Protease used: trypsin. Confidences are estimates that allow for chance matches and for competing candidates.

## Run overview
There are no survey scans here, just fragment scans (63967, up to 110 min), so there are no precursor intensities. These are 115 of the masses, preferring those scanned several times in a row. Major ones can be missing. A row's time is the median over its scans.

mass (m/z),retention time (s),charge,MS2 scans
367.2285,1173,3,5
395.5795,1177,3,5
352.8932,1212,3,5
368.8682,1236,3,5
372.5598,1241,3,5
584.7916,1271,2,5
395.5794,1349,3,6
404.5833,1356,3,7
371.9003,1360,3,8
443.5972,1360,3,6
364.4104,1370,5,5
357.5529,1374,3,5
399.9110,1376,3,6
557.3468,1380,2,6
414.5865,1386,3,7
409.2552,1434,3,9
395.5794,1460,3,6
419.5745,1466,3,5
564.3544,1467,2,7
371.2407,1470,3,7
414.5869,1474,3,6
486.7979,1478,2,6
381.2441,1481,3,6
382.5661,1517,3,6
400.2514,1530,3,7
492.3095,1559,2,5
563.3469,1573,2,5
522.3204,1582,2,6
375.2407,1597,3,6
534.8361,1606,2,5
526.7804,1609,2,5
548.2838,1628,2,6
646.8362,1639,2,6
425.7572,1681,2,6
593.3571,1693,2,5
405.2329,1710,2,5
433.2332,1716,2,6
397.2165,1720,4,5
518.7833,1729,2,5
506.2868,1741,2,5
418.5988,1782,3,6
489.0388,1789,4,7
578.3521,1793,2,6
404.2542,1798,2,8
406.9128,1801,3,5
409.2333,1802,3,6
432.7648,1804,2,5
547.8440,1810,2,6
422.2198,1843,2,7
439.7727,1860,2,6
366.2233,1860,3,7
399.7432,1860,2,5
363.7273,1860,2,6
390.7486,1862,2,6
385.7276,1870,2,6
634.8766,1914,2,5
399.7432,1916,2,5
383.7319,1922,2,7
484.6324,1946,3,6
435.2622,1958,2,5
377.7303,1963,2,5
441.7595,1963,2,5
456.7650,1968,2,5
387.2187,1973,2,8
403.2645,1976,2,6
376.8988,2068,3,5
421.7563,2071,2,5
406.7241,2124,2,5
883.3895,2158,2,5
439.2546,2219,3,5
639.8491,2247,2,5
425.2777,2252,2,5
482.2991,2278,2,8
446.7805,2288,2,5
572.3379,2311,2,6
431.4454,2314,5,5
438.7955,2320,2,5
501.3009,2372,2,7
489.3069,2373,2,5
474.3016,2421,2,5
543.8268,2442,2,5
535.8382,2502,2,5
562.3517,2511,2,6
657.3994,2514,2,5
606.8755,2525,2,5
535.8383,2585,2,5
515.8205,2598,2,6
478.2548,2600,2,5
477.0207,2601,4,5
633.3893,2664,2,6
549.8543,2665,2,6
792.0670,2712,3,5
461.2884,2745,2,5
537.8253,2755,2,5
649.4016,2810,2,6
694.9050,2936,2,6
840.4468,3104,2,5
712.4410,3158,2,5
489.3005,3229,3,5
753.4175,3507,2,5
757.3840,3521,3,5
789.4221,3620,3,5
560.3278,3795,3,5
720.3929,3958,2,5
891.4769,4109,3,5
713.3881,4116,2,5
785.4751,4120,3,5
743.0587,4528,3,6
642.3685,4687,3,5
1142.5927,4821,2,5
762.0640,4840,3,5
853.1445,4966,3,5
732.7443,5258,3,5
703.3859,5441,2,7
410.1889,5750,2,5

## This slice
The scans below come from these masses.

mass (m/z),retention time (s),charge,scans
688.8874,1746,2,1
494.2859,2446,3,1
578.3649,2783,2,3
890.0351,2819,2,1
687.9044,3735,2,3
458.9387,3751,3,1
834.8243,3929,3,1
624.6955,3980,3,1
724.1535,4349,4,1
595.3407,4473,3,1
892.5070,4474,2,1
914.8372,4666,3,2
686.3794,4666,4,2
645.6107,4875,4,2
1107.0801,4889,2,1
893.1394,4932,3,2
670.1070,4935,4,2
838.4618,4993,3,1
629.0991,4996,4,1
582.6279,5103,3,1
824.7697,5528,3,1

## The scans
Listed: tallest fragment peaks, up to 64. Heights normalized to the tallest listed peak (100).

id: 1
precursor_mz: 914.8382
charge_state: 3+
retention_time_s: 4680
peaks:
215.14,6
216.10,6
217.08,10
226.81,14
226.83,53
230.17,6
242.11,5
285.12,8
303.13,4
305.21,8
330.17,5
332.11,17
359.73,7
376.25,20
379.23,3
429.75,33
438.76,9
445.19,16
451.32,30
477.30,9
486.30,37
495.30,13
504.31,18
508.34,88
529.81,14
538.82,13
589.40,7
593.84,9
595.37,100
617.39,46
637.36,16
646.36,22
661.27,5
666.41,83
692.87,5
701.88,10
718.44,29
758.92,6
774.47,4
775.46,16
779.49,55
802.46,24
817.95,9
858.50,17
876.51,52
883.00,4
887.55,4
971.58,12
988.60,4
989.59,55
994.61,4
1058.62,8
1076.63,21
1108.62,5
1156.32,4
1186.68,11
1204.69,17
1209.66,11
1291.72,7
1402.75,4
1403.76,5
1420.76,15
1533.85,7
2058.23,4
Fragment annotation: [(215.14, "IT internal"), (216.10, "SQ internal"), (217.08, "SE internal"), (285.12, "SQS-H2O internal"), (303.13, "SQS internal"), (305.21, "whole tag"), (330.17, "SEI internal"), (332.11, "TDD internal"), (376.25, "b1+"), (445.19, "ITDD internal"), (451.32, "y1+"), (486.30, "b2-H2O+"), (504.31, "b2+"), (508.34, "y2+"), (589.40, "a3+"), (595.37, "y3+"), (617.39, "b3+"), (666.41, "y4+"), (718.44, "b4+"), (775.46, "b5+"), (779.49, "y5+"), (858.50, "b6-H2O+"), (876.51, "b6+"), (971.58, "b7-H2O+"), (989.59, "b7+"), (1058.62, "b8-H2O+"), (1076.63, "b8+"), (1108.62, "y8+"), (1186.68, "b9-H2O+"), (1204.69, "b9+"), (1209.66, "y9+"), (1291.72, "b10+"), (1402.75, "b11-H2O+"), (1403.76, "b11-H2O+ isotope"), (1420.76, "b11+"), (1533.85, "b12+")]
Call: (+304.21)-AQITGTLSQSEITDDVLASGK(+304.21)
P(correct): 99%
Close rivals: n/a

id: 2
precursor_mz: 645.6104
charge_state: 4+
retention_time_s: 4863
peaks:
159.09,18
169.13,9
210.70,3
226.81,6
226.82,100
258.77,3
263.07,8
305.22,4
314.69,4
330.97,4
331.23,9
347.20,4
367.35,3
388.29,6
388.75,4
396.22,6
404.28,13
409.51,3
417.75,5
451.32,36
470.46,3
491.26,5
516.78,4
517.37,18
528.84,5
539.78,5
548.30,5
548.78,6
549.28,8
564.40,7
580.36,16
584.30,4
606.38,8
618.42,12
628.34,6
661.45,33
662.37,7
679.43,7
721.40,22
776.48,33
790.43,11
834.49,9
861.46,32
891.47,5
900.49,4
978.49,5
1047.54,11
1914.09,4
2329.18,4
Fragment annotation: [(331.23, "y3++"), (396.22, "PIGQ internal"), (451.32, "y1+"), (528.84, "y7++"), (564.40, "y2+"), (606.38, "b3+"), (661.45, "y3+"), (721.40, "b4+"), (834.49, "b5+")]
Call: (+304.21)-TSLDLM(+15.99)DAVADAPIGQPIK(+304.21)
P(correct): 90%
Close rivals: n/a

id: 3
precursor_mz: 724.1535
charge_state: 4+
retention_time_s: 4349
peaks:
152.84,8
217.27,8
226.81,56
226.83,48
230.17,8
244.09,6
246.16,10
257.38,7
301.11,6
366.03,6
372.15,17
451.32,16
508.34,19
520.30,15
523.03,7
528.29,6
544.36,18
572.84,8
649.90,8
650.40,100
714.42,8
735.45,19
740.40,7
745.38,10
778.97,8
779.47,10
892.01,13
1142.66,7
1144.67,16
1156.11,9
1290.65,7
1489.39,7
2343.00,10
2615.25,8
Fragment annotation: [(244.09, "b2+"), (301.11, "b3+"), (372.15, "b4+"), (451.32, "y1+"), (508.34, "y2+"), (544.36, "y4++"), (650.40, "y6++"), (735.45, "y8++"), (778.97, "y9++"), (779.47, "y9++ isotope"), (892.01, "y11++")]
Call: NEGAVGVIVTNGPESGLPDK(+304.21)FGK(+304.21)
P(correct): 99%
Close rivals: n/a

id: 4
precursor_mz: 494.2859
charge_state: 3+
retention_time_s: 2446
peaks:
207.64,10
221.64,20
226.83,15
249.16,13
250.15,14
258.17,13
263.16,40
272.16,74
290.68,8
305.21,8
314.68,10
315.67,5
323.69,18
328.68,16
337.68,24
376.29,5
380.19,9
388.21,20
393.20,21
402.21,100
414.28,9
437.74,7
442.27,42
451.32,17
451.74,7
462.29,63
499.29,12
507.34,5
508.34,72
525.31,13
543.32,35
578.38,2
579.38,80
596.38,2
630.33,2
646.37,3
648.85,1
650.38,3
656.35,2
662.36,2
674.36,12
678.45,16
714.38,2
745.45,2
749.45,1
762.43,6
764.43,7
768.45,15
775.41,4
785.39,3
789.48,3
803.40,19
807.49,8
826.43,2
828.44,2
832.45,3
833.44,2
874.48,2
Fragment annotation: [(221.64, "b1++"), (263.16, "b2-H2O++"), (272.16, "b2++"), (305.21, "whole tag"), (328.68, "b3-H2O++"), (337.68, "b3++"), (393.20, "b4-H2O++"), (402.21, "b4++"), (414.28, "a1+"), (442.27, "b1+"), (451.32, "y1+"), (451.74, "b5++"), (508.34, "y2+"), (525.31, "b2-H2O+"), (543.32, "b2+"), (579.38, "y3+"), (646.37, "a3+"), (656.35, "b3-H2O+"), (674.36, "b3+"), (678.45, "y4+"), (775.41, "a4+"), (785.39, "b4-H2O+"), (789.48, "y5-H2O+"), (803.40, "b4+"), (807.49, "y5+")]
Call: (+304.21)-HTMEVAGK(+304.21)
P(correct): 99%
Close rivals: n/a

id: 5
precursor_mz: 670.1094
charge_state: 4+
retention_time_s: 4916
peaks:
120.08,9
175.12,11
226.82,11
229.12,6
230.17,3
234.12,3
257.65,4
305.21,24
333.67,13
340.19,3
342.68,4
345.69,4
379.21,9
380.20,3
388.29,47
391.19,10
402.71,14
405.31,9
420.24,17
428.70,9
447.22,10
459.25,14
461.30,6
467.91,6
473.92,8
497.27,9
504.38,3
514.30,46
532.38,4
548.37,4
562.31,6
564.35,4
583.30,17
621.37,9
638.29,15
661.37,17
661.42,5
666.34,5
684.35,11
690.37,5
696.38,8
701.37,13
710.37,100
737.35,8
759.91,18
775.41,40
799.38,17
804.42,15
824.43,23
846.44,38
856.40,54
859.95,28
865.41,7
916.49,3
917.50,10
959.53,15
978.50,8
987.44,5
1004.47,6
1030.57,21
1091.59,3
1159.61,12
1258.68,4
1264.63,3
Fragment annotation: [(120.08, "immonium F"), (175.12, "y1+"), (229.12, "VE internal"), (257.65, "y4++"), (305.21, "whole tag"), (340.19, "PIE internal"), (420.24, "b1+"), (497.27, "y4-NH3+"), (504.38, "K(+304.21)V-CO internal"), (514.30, "y4+"), (532.38, "K(+304.21)V internal"), (564.35, "MK(+304.21) internal"), (583.30, "b2+"), (621.37, "GMK(+304.21) internal"), (661.37, "y5+"), (661.42, "K(+304.21)VE internal"), (666.34, "b3-H2O+"), (684.35, "b3+"), (701.37, "b7-H2O++"), (710.37, "b7++"), (759.91, "b8++"), (775.41, "y6+"), (799.38, "b4+"), (824.43, "b9++"), (846.44, "y7+"), (856.40, "b5+"), (859.95, "b10++"), (916.49, "b11++"), (959.53, "y8+"), (987.44, "b6+"), (1030.57, "y9+"), (1159.61, "y10+"), (1258.68, "y11+")]
Call: (+304.21)-DYTDGMK(+304.21)VEALANFPIER
P(correct): 99%
Close rivals: n/a

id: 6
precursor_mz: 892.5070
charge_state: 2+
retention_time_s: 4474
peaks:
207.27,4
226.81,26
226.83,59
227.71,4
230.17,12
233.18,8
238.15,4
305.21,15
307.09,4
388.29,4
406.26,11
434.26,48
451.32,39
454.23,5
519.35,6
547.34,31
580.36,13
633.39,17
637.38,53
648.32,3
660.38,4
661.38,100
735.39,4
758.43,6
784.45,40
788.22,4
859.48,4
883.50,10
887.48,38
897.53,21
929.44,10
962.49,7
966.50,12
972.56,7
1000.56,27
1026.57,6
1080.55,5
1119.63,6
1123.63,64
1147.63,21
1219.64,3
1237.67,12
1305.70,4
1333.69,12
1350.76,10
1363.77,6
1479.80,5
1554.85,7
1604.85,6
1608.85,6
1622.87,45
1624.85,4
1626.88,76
Fragment annotation: [(305.21, "whole tag"), (406.26, "a1+"), (434.26, "b1+"), (451.32, "y1+"), (454.23, "LNPE internal"), (519.35, "a2+"), (547.34, "b2+"), (580.36, "y2+"), (633.39, "a3+"), (637.38, "y3+"), (661.38, "b3+"), (758.43, "b4+"), (784.45, "y4+"), (859.48, "a5+"), (883.50, "parent-H2O++"), (887.48, "b5+"), (897.53, "y5+"), (972.56, "a6+"), (1000.56, "b6+"), (1026.57, "y6+"), (1119.63, "a7+"), (1123.63, "y7+"), (1147.63, "b7+"), (1237.67, "y8+"), (1305.70, "a9+"), (1333.69, "b9+"), (1350.76, "y9+")]
Call: (+304.21)-ELNPELFGEK(+304.21)
P(correct): 99%
Close rivals: n/a

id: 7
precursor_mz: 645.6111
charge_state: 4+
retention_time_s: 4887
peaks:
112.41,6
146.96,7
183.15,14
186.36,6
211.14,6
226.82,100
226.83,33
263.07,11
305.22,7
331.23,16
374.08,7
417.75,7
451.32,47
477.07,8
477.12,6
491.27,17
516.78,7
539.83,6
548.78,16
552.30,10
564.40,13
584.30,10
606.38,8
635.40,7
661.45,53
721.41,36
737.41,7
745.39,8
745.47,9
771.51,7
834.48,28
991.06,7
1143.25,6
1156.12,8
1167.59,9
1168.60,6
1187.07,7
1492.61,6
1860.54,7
The same precursor as scan 2 and at about the same time. Recurring here: that scan's b3+, b4+, b5+, y1+, y2+, y3+ and y3++.
Fragment annotation: [(305.22, "whole tag"), (331.23, "y3++"), (451.32, "y1+"), (564.40, "y2+"), (606.38, "b3+"), (661.45, "y3+"), (721.41, "b4+"), (771.51, "y4-H2O+"), (834.48, "b5+"), (1167.59, "b8+")]
Call: (+304.21)-TSLDLM(+15.99)DAVADAPIGQPIK(+304.21)
P(correct): 90%
Close rivals: n/a

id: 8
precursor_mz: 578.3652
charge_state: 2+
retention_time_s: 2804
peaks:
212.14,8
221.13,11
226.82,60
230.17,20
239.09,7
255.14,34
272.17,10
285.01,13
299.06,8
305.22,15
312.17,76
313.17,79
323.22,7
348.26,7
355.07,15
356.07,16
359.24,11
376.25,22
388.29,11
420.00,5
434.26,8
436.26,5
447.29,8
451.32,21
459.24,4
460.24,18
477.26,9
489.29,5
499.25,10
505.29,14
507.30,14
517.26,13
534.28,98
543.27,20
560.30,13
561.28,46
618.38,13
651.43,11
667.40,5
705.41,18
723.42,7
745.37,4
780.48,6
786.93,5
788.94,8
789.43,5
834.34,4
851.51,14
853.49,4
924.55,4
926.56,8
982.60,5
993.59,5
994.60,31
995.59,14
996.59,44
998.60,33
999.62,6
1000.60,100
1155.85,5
Fragment annotation: -
Call: none found

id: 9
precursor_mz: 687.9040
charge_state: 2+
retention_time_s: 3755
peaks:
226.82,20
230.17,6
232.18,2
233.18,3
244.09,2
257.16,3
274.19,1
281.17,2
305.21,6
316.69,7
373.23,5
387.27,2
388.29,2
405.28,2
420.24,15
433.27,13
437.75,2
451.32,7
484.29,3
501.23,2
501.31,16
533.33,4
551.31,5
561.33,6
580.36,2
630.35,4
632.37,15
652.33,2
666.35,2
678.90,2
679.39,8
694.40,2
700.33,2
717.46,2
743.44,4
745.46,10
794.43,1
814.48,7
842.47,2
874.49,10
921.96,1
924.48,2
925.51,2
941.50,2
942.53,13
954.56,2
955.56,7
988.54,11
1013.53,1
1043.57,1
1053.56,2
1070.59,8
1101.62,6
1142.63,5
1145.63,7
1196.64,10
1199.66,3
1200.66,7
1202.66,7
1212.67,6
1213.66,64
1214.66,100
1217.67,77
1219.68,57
Fragment annotation: [(257.16, "y2-NH3+"), (274.19, "y2+"), (305.21, "whole tag"), (387.27, "y3+"), (405.28, "a1+"), (433.27, "b1+"), (484.29, "y4-NH3+"), (501.31, "y4+"), (533.33, "a2+"), (561.33, "b2+"), (630.35, "y5+"), (632.37, "b3+"), (678.90, "parent-H2O++"), (679.39, "parent-NH3++"), (717.46, "a4+"), (743.44, "y6+"), (745.46, "b4+"), (814.48, "y7+"), (874.49, "b5+"), (925.51, "y8-NH3+"), (942.53, "y8+"), (988.54, "b6+"), (1101.62, "b7+")]
Call: (+304.21)-QQALENLVR
P(correct): 99%
Close rivals: n/a

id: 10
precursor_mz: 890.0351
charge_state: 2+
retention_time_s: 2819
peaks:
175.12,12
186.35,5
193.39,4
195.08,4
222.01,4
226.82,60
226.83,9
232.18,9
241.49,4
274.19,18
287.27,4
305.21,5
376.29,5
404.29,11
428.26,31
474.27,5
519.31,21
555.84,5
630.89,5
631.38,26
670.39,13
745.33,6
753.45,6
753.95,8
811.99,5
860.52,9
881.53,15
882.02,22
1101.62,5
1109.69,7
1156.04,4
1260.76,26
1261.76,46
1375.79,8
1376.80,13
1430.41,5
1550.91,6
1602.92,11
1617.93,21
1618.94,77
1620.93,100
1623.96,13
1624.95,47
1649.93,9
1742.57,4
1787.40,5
Fragment annotation: [(175.12, "y1+"), (274.19, "y2+"), (305.21, "whole tag"), (376.29, "a1+"), (404.29, "b1+"), (474.27, "y4+"), (519.31, "b2+"), (630.89, "y9++"), (670.39, "y6+"), (753.45, "b9++"), (753.95, "b9++ isotope"), (881.53, "parent-NH3++"), (1109.69, "b5+"), (1260.76, "y9+"), (1375.79, "y10+")]
Call: (+304.21)-VDGTK(+304.21)PVAEVR
P(correct): 99%
Close rivals: n/a

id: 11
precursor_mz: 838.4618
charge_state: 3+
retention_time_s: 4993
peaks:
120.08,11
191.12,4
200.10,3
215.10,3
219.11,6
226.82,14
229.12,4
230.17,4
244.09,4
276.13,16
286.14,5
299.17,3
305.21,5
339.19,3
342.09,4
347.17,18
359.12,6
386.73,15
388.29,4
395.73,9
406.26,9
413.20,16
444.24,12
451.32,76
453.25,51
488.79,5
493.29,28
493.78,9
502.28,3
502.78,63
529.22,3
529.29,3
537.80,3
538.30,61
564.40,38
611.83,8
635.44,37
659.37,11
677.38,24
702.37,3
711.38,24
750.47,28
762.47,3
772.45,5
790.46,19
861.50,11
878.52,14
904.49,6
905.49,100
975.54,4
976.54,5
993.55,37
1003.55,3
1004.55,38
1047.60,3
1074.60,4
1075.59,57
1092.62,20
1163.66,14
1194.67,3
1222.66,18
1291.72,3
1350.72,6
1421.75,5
Fragment annotation: [(120.08, "immonium F"), (191.12, "AF-CO internal"), (200.10, "QA internal"), (215.10, "DV internal"), (219.11, "AF internal"), (229.12, "ID internal"), (244.09, "DQ internal"), (276.13, "FQ internal"), (286.14, "DVA internal"), (299.17, "QAV internal"), (305.21, "whole tag"), (347.17, "AFQ internal"), (359.12, "DQD internal"), (406.26, "b1+"), (413.20, "PSID internal"), (451.32, "y1+"), (493.29, "b2+"), (538.30, "y7-NH3++"), (564.40, "y2+"), (635.44, "y3+"), (659.37, "b4-H2O+"), (677.38, "b4+"), (711.38, "y10-NH3++"), (750.47, "y4+"), (762.47, "a5+"), (772.45, "b5-H2O+"), (790.46, "b5+"), (861.50, "y5-NH3+"), (878.52, "y5+"), (905.49, "b6+"), (975.54, "y6-H2O+"), (976.54, "y6-H2O+ isotope"), (993.55, "y6+"), (1004.55, "b7+"), (1047.60, "a8+"), (1074.60, "y7-H2O+"), (1075.59, "b8+"), (1092.62, "y7+"), (1163.66, "y8+"), (1194.67, "a9+"), (1222.66, "b9+"), (1291.72, "y9+"), (1350.72, "b10+"), (1421.75, "b11+")]
Call: (+304.21)-TSPSIDVAFQAVDQDALK(+304.21)
P(correct): 99%
Close rivals: n/a

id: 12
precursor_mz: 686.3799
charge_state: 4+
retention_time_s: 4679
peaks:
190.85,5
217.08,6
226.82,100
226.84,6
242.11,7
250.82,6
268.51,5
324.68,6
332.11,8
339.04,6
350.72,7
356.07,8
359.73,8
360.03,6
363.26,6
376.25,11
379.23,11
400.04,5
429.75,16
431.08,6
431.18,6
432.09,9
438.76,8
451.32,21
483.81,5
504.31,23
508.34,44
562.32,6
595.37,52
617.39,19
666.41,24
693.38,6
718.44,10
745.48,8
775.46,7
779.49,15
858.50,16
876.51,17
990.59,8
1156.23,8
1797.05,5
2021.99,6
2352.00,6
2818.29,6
The same neutral mass as scan 1, in a different charge state and at about the same time. The peaks in common include scan 1's b4+, b5+, b6+, y1+, y2+, y3+, y4+ and y5+.
Fragment annotation: [(217.08, "SE internal"), (332.11, "TDD internal"), (376.25, "b1+"), (431.18, "TDDV internal"), (451.32, "y1+"), (504.31, "b2+"), (508.34, "y2+"), (595.37, "y3+"), (617.39, "b3+"), (666.41, "y4+"), (718.44, "b4+"), (775.46, "b5+"), (779.49, "y5+"), (858.50, "b6-H2O+"), (876.51, "b6+")]
Call: (+304.21)-AQITGTLSQSEITDDVLASGK(+304.21)
P(correct): 99%
Close rivals: n/a

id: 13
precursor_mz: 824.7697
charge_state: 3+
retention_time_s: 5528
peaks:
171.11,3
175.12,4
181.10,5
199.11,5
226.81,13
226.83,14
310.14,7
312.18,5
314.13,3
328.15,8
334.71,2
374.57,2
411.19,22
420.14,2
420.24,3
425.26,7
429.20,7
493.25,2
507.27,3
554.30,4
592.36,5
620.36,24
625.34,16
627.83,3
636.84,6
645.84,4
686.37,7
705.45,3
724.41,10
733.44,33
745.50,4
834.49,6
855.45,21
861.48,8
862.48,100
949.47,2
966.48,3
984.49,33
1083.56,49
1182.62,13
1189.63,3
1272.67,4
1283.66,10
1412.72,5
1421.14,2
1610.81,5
Fragment annotation: [(171.11, "VA internal"), (175.12, "y1+"), (181.10, "PT-H2O internal"), (199.11, "PT internal"), (310.14, "EPT-H2O internal"), (312.18, "y2+"), (328.15, "EPT internal"), (420.24, "b1+"), (425.26, "y3+"), (429.20, "PTET internal"), (507.27, "b2+"), (554.30, "y4+"), (592.36, "a3+"), (620.36, "b3+"), (625.34, "y5+"), (705.45, "a4+"), (724.41, "y6+"), (733.44, "b4+"), (834.49, "a5+"), (855.45, "y7+"), (862.48, "b5+"), (966.48, "y8-H2O+"), (984.49, "y8+"), (1083.56, "y9+"), (1182.62, "y10+"), (1189.63, "b8+"), (1272.67, "b9-H2O+"), (1283.66, "y11+"), (1412.72, "y12+"), (1610.81, "y14+")]
Call: (+304.21)-DSLLEPTETVVEMVAELHR
P(correct): 99%
Close rivals: n/a

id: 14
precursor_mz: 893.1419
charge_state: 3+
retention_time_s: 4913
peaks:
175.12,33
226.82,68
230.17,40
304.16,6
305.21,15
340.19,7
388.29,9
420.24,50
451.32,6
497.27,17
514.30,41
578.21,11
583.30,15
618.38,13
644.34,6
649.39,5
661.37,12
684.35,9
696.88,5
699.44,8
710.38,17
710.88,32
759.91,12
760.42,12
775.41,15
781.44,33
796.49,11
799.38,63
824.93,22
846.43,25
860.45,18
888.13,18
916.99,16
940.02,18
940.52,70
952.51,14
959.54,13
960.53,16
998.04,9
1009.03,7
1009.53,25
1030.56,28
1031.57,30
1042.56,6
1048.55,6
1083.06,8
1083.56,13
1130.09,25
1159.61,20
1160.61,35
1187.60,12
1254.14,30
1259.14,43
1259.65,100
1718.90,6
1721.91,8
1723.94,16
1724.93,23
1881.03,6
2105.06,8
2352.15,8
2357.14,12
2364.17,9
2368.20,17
Same neutral mass as scan 5, in a different charge state and at about the same time. The peaks in common include that scan's b8++, y1+, y4+, y5+, y6+, y8+, y9+ and y10+.
Fragment annotation: [(175.12, "y1+"), (304.16, "y2+"), (305.21, "whole tag"), (340.19, "PIE internal"), (420.24, "b1+"), (497.27, "y4-NH3+"), (514.30, "y4+"), (583.30, "b2+"), (644.34, "y5-NH3+"), (661.37, "y5+"), (684.35, "b3+"), (710.38, "b7++"), (759.91, "b8++"), (760.42, "b8++ isotope"), (775.41, "y6+"), (799.38, "b4+"), (940.02, "y14++"), (959.54, "y8+"), (1009.03, "b13++"), (1030.56, "y9+"), (1031.57, "y9+ isotope"), (1159.61, "y10+"), (1718.90, "b10+")]
Call: (+304.21)-DYTDGMK(+304.21)VEALANFPIER
P(correct): 99%
Close rivals: n/a

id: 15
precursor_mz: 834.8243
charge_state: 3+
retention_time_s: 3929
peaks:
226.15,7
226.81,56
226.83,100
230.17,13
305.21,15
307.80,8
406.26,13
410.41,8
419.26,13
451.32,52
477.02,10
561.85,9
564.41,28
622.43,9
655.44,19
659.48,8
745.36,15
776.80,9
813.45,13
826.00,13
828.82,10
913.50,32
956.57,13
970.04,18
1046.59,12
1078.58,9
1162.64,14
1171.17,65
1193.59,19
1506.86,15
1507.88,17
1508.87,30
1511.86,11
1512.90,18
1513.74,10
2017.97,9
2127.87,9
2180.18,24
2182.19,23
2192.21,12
Fragment annotation: [(305.21, "whole tag"), (406.26, "b1+"), (451.32, "y1+"), (564.41, "y2+"), (655.44, "y6++"), (813.45, "b10++"), (828.82, "parent-H2O+++"), (913.50, "b12++"), (956.57, "y12++"), (970.04, "b13++"), (1078.58, "b8+"), (1193.59, "b9+")]
Call: (+304.21)-TNAGTSLEDK(+304.21)EAILK(+304.21)
P(correct): 99%
Close rivals: n/a

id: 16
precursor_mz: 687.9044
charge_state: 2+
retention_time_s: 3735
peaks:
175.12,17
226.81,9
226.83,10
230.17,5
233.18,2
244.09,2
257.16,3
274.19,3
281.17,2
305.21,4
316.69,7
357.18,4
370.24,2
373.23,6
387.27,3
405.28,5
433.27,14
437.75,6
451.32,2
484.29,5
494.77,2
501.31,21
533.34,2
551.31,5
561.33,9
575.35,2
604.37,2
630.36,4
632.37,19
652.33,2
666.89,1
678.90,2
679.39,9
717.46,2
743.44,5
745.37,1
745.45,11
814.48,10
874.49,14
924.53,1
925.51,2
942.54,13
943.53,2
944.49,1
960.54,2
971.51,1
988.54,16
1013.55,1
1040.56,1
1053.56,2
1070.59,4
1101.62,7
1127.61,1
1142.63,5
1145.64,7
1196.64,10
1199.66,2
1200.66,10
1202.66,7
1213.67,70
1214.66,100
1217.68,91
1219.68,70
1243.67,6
The same precursor as scan 9 and at about the same time. Shared peaks include scan 9's b7+, y2+, y3+, y4+, y5+, y6+, y7+ and y8+.
Fragment annotation: [(175.12, "y1+"), (257.16, "y2-NH3+"), (274.19, "y2+"), (305.21, "whole tag"), (357.18, "LEN internal"), (370.24, "y3-NH3+"), (387.27, "y3+"), (405.28, "a1+"), (433.27, "b1+"), (484.29, "y4-NH3+"), (501.31, "y4+"), (533.34, "a2+"), (561.33, "b2+"), (604.37, "a3+"), (630.36, "y5+"), (632.37, "b3+"), (678.90, "parent-H2O++"), (679.39, "parent-NH3++"), (717.46, "a4+"), (743.44, "y6+"), (745.45, "b4+"), (814.48, "y7+"), (874.49, "b5+"), (924.53, "y8-H2O+"), (925.51, "y8-NH3+"), (942.54, "y8+"), (960.54, "a6+"), (971.51, "b6-NH3+"), (988.54, "b6+"), (1101.62, "b7+")]
Call: (+304.21)-QQALENLVR
P(correct): 99%
Close rivals: n/a

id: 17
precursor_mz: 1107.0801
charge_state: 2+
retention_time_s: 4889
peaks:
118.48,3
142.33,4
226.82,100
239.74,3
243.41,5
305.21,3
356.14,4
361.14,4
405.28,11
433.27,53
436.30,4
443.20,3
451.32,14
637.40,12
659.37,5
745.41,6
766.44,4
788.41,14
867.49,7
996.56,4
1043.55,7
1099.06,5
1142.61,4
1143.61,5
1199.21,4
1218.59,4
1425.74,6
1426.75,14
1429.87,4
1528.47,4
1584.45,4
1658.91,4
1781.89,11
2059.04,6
Fragment annotation: [(305.21, "whole tag"), (356.14, "PEE internal"), (405.28, "a1+"), (433.27, "b1+"), (451.32, "y1+"), (637.40, "y2+"), (659.37, "b3+"), (766.44, "y3+"), (788.41, "b4+"), (867.49, "y4+"), (1142.61, "y6+"), (1143.61, "y6+ isotope"), (1425.74, "y8+")]
Call: (+304.21)-QPEEPWFQTEWK(+304.21)
P(correct): 99%
Close rivals: n/a

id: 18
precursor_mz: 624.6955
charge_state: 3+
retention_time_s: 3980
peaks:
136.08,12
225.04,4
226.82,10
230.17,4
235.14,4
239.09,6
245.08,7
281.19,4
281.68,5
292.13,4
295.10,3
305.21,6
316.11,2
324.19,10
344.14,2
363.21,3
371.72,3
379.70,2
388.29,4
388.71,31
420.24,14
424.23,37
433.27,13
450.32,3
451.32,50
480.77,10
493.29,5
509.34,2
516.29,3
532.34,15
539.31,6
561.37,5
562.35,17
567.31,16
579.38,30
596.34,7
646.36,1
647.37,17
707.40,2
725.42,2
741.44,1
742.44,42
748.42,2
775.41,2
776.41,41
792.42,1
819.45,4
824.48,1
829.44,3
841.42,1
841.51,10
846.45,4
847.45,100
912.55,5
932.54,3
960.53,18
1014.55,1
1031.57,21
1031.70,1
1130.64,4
Fragment annotation: [(136.08, "immonium Y"), (245.08, "DE internal"), (281.68, "y2-NH3++"), (292.13, "YQ internal"), (305.21, "whole tag"), (316.11, "DEA internal"), (344.14, "VDE internal"), (363.21, "y3-NH3++"), (371.72, "y3++"), (433.27, "b1+"), (451.32, "y1+"), (532.34, "b2+"), (561.37, "y2-H2O+"), (562.35, "y2-NH3+"), (579.38, "y2+"), (647.37, "b3+"), (725.42, "y3-NH3+"), (742.44, "y3+"), (748.42, "a4+"), (776.41, "b4+"), (819.45, "a5+"), (824.48, "y4-NH3+"), (829.44, "b5-H2O+"), (841.51, "y4+"), (847.45, "b5+"), (912.55, "y5+"), (932.54, "a6+"), (960.53, "b6+"), (1014.55, "b7-NH3+"), (1031.57, "b7+"), (1130.64, "b8+")]
Call: (+304.21)-QVDEALAVYQK(+304.21)
P(correct): 99%
Close rivals: n/a

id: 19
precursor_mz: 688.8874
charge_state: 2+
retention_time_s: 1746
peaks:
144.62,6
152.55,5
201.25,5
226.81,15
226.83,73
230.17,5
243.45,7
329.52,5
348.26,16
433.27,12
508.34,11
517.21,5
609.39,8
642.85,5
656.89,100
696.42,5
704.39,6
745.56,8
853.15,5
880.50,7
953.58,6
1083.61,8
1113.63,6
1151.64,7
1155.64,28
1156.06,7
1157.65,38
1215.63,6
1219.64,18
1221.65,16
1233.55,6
Fragment annotation: [(433.27, "b1+"), (508.34, "y2+"), (609.39, "y3+"), (656.89, "parent-CH4SO++"), (696.42, "y4+"), (704.39, "b4-CH4SO+")]
Call: (+304.21)-QTM(+15.99)STGK(+304.21)
P(correct): 90%
Close rivals: n/a

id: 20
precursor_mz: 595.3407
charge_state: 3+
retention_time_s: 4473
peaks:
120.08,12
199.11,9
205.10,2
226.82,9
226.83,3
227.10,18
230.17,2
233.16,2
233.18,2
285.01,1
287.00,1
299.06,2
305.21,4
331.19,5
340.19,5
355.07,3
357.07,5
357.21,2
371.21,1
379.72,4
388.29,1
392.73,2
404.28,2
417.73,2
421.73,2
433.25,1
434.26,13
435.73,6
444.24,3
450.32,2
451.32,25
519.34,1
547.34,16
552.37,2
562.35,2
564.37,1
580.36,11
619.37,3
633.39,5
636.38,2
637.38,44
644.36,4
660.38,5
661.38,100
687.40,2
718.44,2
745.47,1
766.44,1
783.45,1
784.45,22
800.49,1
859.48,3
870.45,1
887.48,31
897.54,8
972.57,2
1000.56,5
The same neutral mass as scan 6, in a different charge state and at about the same time. Shared peaks include that scan's b3+, b5+, b6+, y1+, y2+, y3+, y4+ and y5+.
Fragment annotation: [(120.08, "immonium F"), (199.11, "PE-CO internal"), (205.10, "FG internal"), (227.10, "PE internal"), (305.21, "whole tag"), (340.19, "PEL internal"), (392.73, "y4++"), (434.26, "b1+"), (451.32, "y1+"), (519.34, "a2+"), (547.34, "b2+"), (562.35, "y2-H2O+"), (580.36, "y2+"), (619.37, "y3-H2O+"), (633.39, "a3+"), (637.38, "y3+"), (644.36, "b3-NH3+"), (661.38, "b3+"), (766.44, "y4-H2O+"), (784.45, "y4+"), (859.48, "a5+"), (870.45, "b5-NH3+"), (887.48, "b5+"), (897.54, "y5+"), (972.57, "a6+"), (1000.56, "b6+")]
Call: (+304.21)-ELNPELFGEK(+304.21)
P(correct): 99%
Close rivals: n/a

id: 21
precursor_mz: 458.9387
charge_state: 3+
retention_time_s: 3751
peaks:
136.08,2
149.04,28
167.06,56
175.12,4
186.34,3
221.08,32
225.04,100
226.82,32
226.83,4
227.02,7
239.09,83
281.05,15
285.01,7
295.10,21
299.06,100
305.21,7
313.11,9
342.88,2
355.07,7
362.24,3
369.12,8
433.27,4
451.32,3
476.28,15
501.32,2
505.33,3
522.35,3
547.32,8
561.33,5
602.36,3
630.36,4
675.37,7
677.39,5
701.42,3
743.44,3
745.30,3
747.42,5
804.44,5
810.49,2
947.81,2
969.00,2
Same neutral mass as scan 16, at another charge and at about the same time. Recurring here: scan 16's b1+, b2+, y1+, y4+, y5+ and y6+.
Fragment annotation: [(175.12, "y1+"), (305.21, "whole tag"), (433.27, "b1+"), (501.32, "y4+"), (561.33, "b2+"), (630.36, "y5+"), (743.44, "y6+")]
Call: (+304.21)-QQALENLVR
P(correct): 90%
Close rivals: n/a

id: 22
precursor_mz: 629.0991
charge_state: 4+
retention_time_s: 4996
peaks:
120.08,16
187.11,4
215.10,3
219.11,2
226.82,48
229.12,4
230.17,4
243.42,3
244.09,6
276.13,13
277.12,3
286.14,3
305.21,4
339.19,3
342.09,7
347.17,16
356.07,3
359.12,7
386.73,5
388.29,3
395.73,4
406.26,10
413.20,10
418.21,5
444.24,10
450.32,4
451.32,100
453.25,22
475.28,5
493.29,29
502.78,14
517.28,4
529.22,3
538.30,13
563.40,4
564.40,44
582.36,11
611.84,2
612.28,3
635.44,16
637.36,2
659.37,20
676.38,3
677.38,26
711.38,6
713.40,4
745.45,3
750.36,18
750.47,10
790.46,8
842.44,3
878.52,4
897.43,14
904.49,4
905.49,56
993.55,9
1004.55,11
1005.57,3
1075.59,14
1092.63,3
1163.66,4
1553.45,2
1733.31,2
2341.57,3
The same neutral mass as scan 11, in a different charge state and at about the same time. Recurring here: scan 11's y1+, y2+, y3+, y4+, y5+, y6+, y7+ and y8+.
Fragment annotation: [(120.08, "immonium F"), (187.11, "DV-CO internal"), (215.10, "DV internal"), (219.11, "AF internal"), (229.12, "ID internal"), (244.09, "DQ internal"), (276.13, "FQ internal"), (286.14, "DVA internal"), (305.21, "whole tag"), (347.17, "AFQ internal"), (359.12, "DQD internal"), (406.26, "b1+"), (413.20, "PSID internal"), (418.21, "AFQA internal"), (451.32, "y1+"), (475.28, "b2-H2O+"), (493.29, "b2+"), (538.30, "y7-NH3++"), (564.40, "y2+"), (635.44, "y3+"), (637.36, "y9-H2O++"), (659.37, "b4-H2O+"), (677.38, "b4+"), (711.38, "y10-NH3++"), (750.47, "y4+"), (790.46, "b5+"), (878.52, "y5+"), (905.49, "b6+"), (993.55, "y6+"), (1004.55, "b7+"), (1075.59, "b8+"), (1092.63, "y7+"), (1163.66, "y8+")]
Call: (+304.21)-TSPSIDVAFQAVDQDALK(+304.21)
P(correct): 99%
Close rivals: n/a
Probably mixed in: (+304.21)-TNDDFFEMMK(+304.21), 3+, precursor 629.32. Ions: y2+ 582.36, y3+ 713.40, b4+ 750.36, y4+ 842.44, b5+ 897.43

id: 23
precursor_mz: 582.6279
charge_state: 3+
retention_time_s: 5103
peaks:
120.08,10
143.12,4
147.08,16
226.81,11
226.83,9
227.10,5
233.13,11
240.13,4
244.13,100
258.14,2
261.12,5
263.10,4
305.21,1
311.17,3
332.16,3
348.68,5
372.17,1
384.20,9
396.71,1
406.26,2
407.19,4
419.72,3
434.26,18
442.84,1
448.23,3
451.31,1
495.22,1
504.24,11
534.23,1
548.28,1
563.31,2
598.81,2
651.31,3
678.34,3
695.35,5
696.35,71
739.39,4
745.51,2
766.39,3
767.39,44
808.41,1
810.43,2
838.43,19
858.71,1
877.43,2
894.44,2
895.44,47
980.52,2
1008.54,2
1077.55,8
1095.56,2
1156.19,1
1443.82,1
Fragment annotation: [(120.08, "immonium F"), (147.08, "y1+"), (227.10, "y2-NH3+"), (233.13, "PY-CO internal"), (240.13, "GIS-H2O internal"), (244.13, "y2+"), (258.14, "GIS internal"), (261.12, "PY internal"), (263.10, "FD internal"), (305.21, "whole tag"), (332.16, "SFP internal"), (406.26, "a1+"), (407.19, "y3+"), (434.26, "b1+"), (495.22, "SFPY internal"), (504.24, "y4+"), (563.31, "b2-H2O+"), (651.31, "y5+"), (678.34, "b3-H2O+"), (696.35, "b3+"), (739.39, "a4+"), (767.39, "b4+"), (810.43, "a5+"), (838.43, "b5+"), (877.43, "b6-H2O+"), (895.44, "b6+"), (1008.54, "b7+"), (1077.55, "b8-H2O+"), (1095.56, "b8+")]
Call: (+304.21)-EFDAAGISFPYPQ
P(correct): 99%
Close rivals: n/a

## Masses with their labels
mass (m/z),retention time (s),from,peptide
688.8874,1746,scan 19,(+304.21)-QTM(+15.99)STGK(+304.21)
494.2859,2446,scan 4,(+304.21)-HTMEVAGK(+304.21)
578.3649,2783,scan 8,no label
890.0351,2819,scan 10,(+304.21)-VDGTK(+304.21)PVAEVR
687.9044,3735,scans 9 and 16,(+304.21)-QQALENLVR
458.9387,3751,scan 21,(+304.21)-QQALENLVR
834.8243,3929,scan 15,(+304.21)-TNAGTSLEDK(+304.21)EAILK(+304.21)
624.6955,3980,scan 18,(+304.21)-QVDEALAVYQK(+304.21)
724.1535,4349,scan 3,NEGAVGVIVTNGPESGLPDK(+304.21)FGK(+304.21)
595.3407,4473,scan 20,(+304.21)-ELNPELFGEK(+304.21)
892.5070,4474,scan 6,(+304.21)-ELNPELFGEK(+304.21)
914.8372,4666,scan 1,(+304.21)-AQITGTLSQSEITDDVLASGK(+304.21)
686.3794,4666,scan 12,(+304.21)-AQITGTLSQSEITDDVLASGK(+304.21)
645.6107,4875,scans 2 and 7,(+304.21)-TSLDLM(+15.99)DAVADAPIGQPIK(+304.21)
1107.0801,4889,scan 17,(+304.21)-QPEEPWFQTEWK(+304.21)
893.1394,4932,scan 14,(+304.21)-DYTDGMK(+304.21)VEALANFPIER
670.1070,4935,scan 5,(+304.21)-DYTDGMK(+304.21)VEALANFPIER
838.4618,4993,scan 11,(+304.21)-TSPSIDVAFQAVDQDALK(+304.21)
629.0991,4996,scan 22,(+304.21)-TSPSIDVAFQAVDQDALK(+304.21)
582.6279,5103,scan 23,(+304.21)-EFDAAGISFPYPQ
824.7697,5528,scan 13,(+304.21)-DSLLEPTETVVEMVAELHR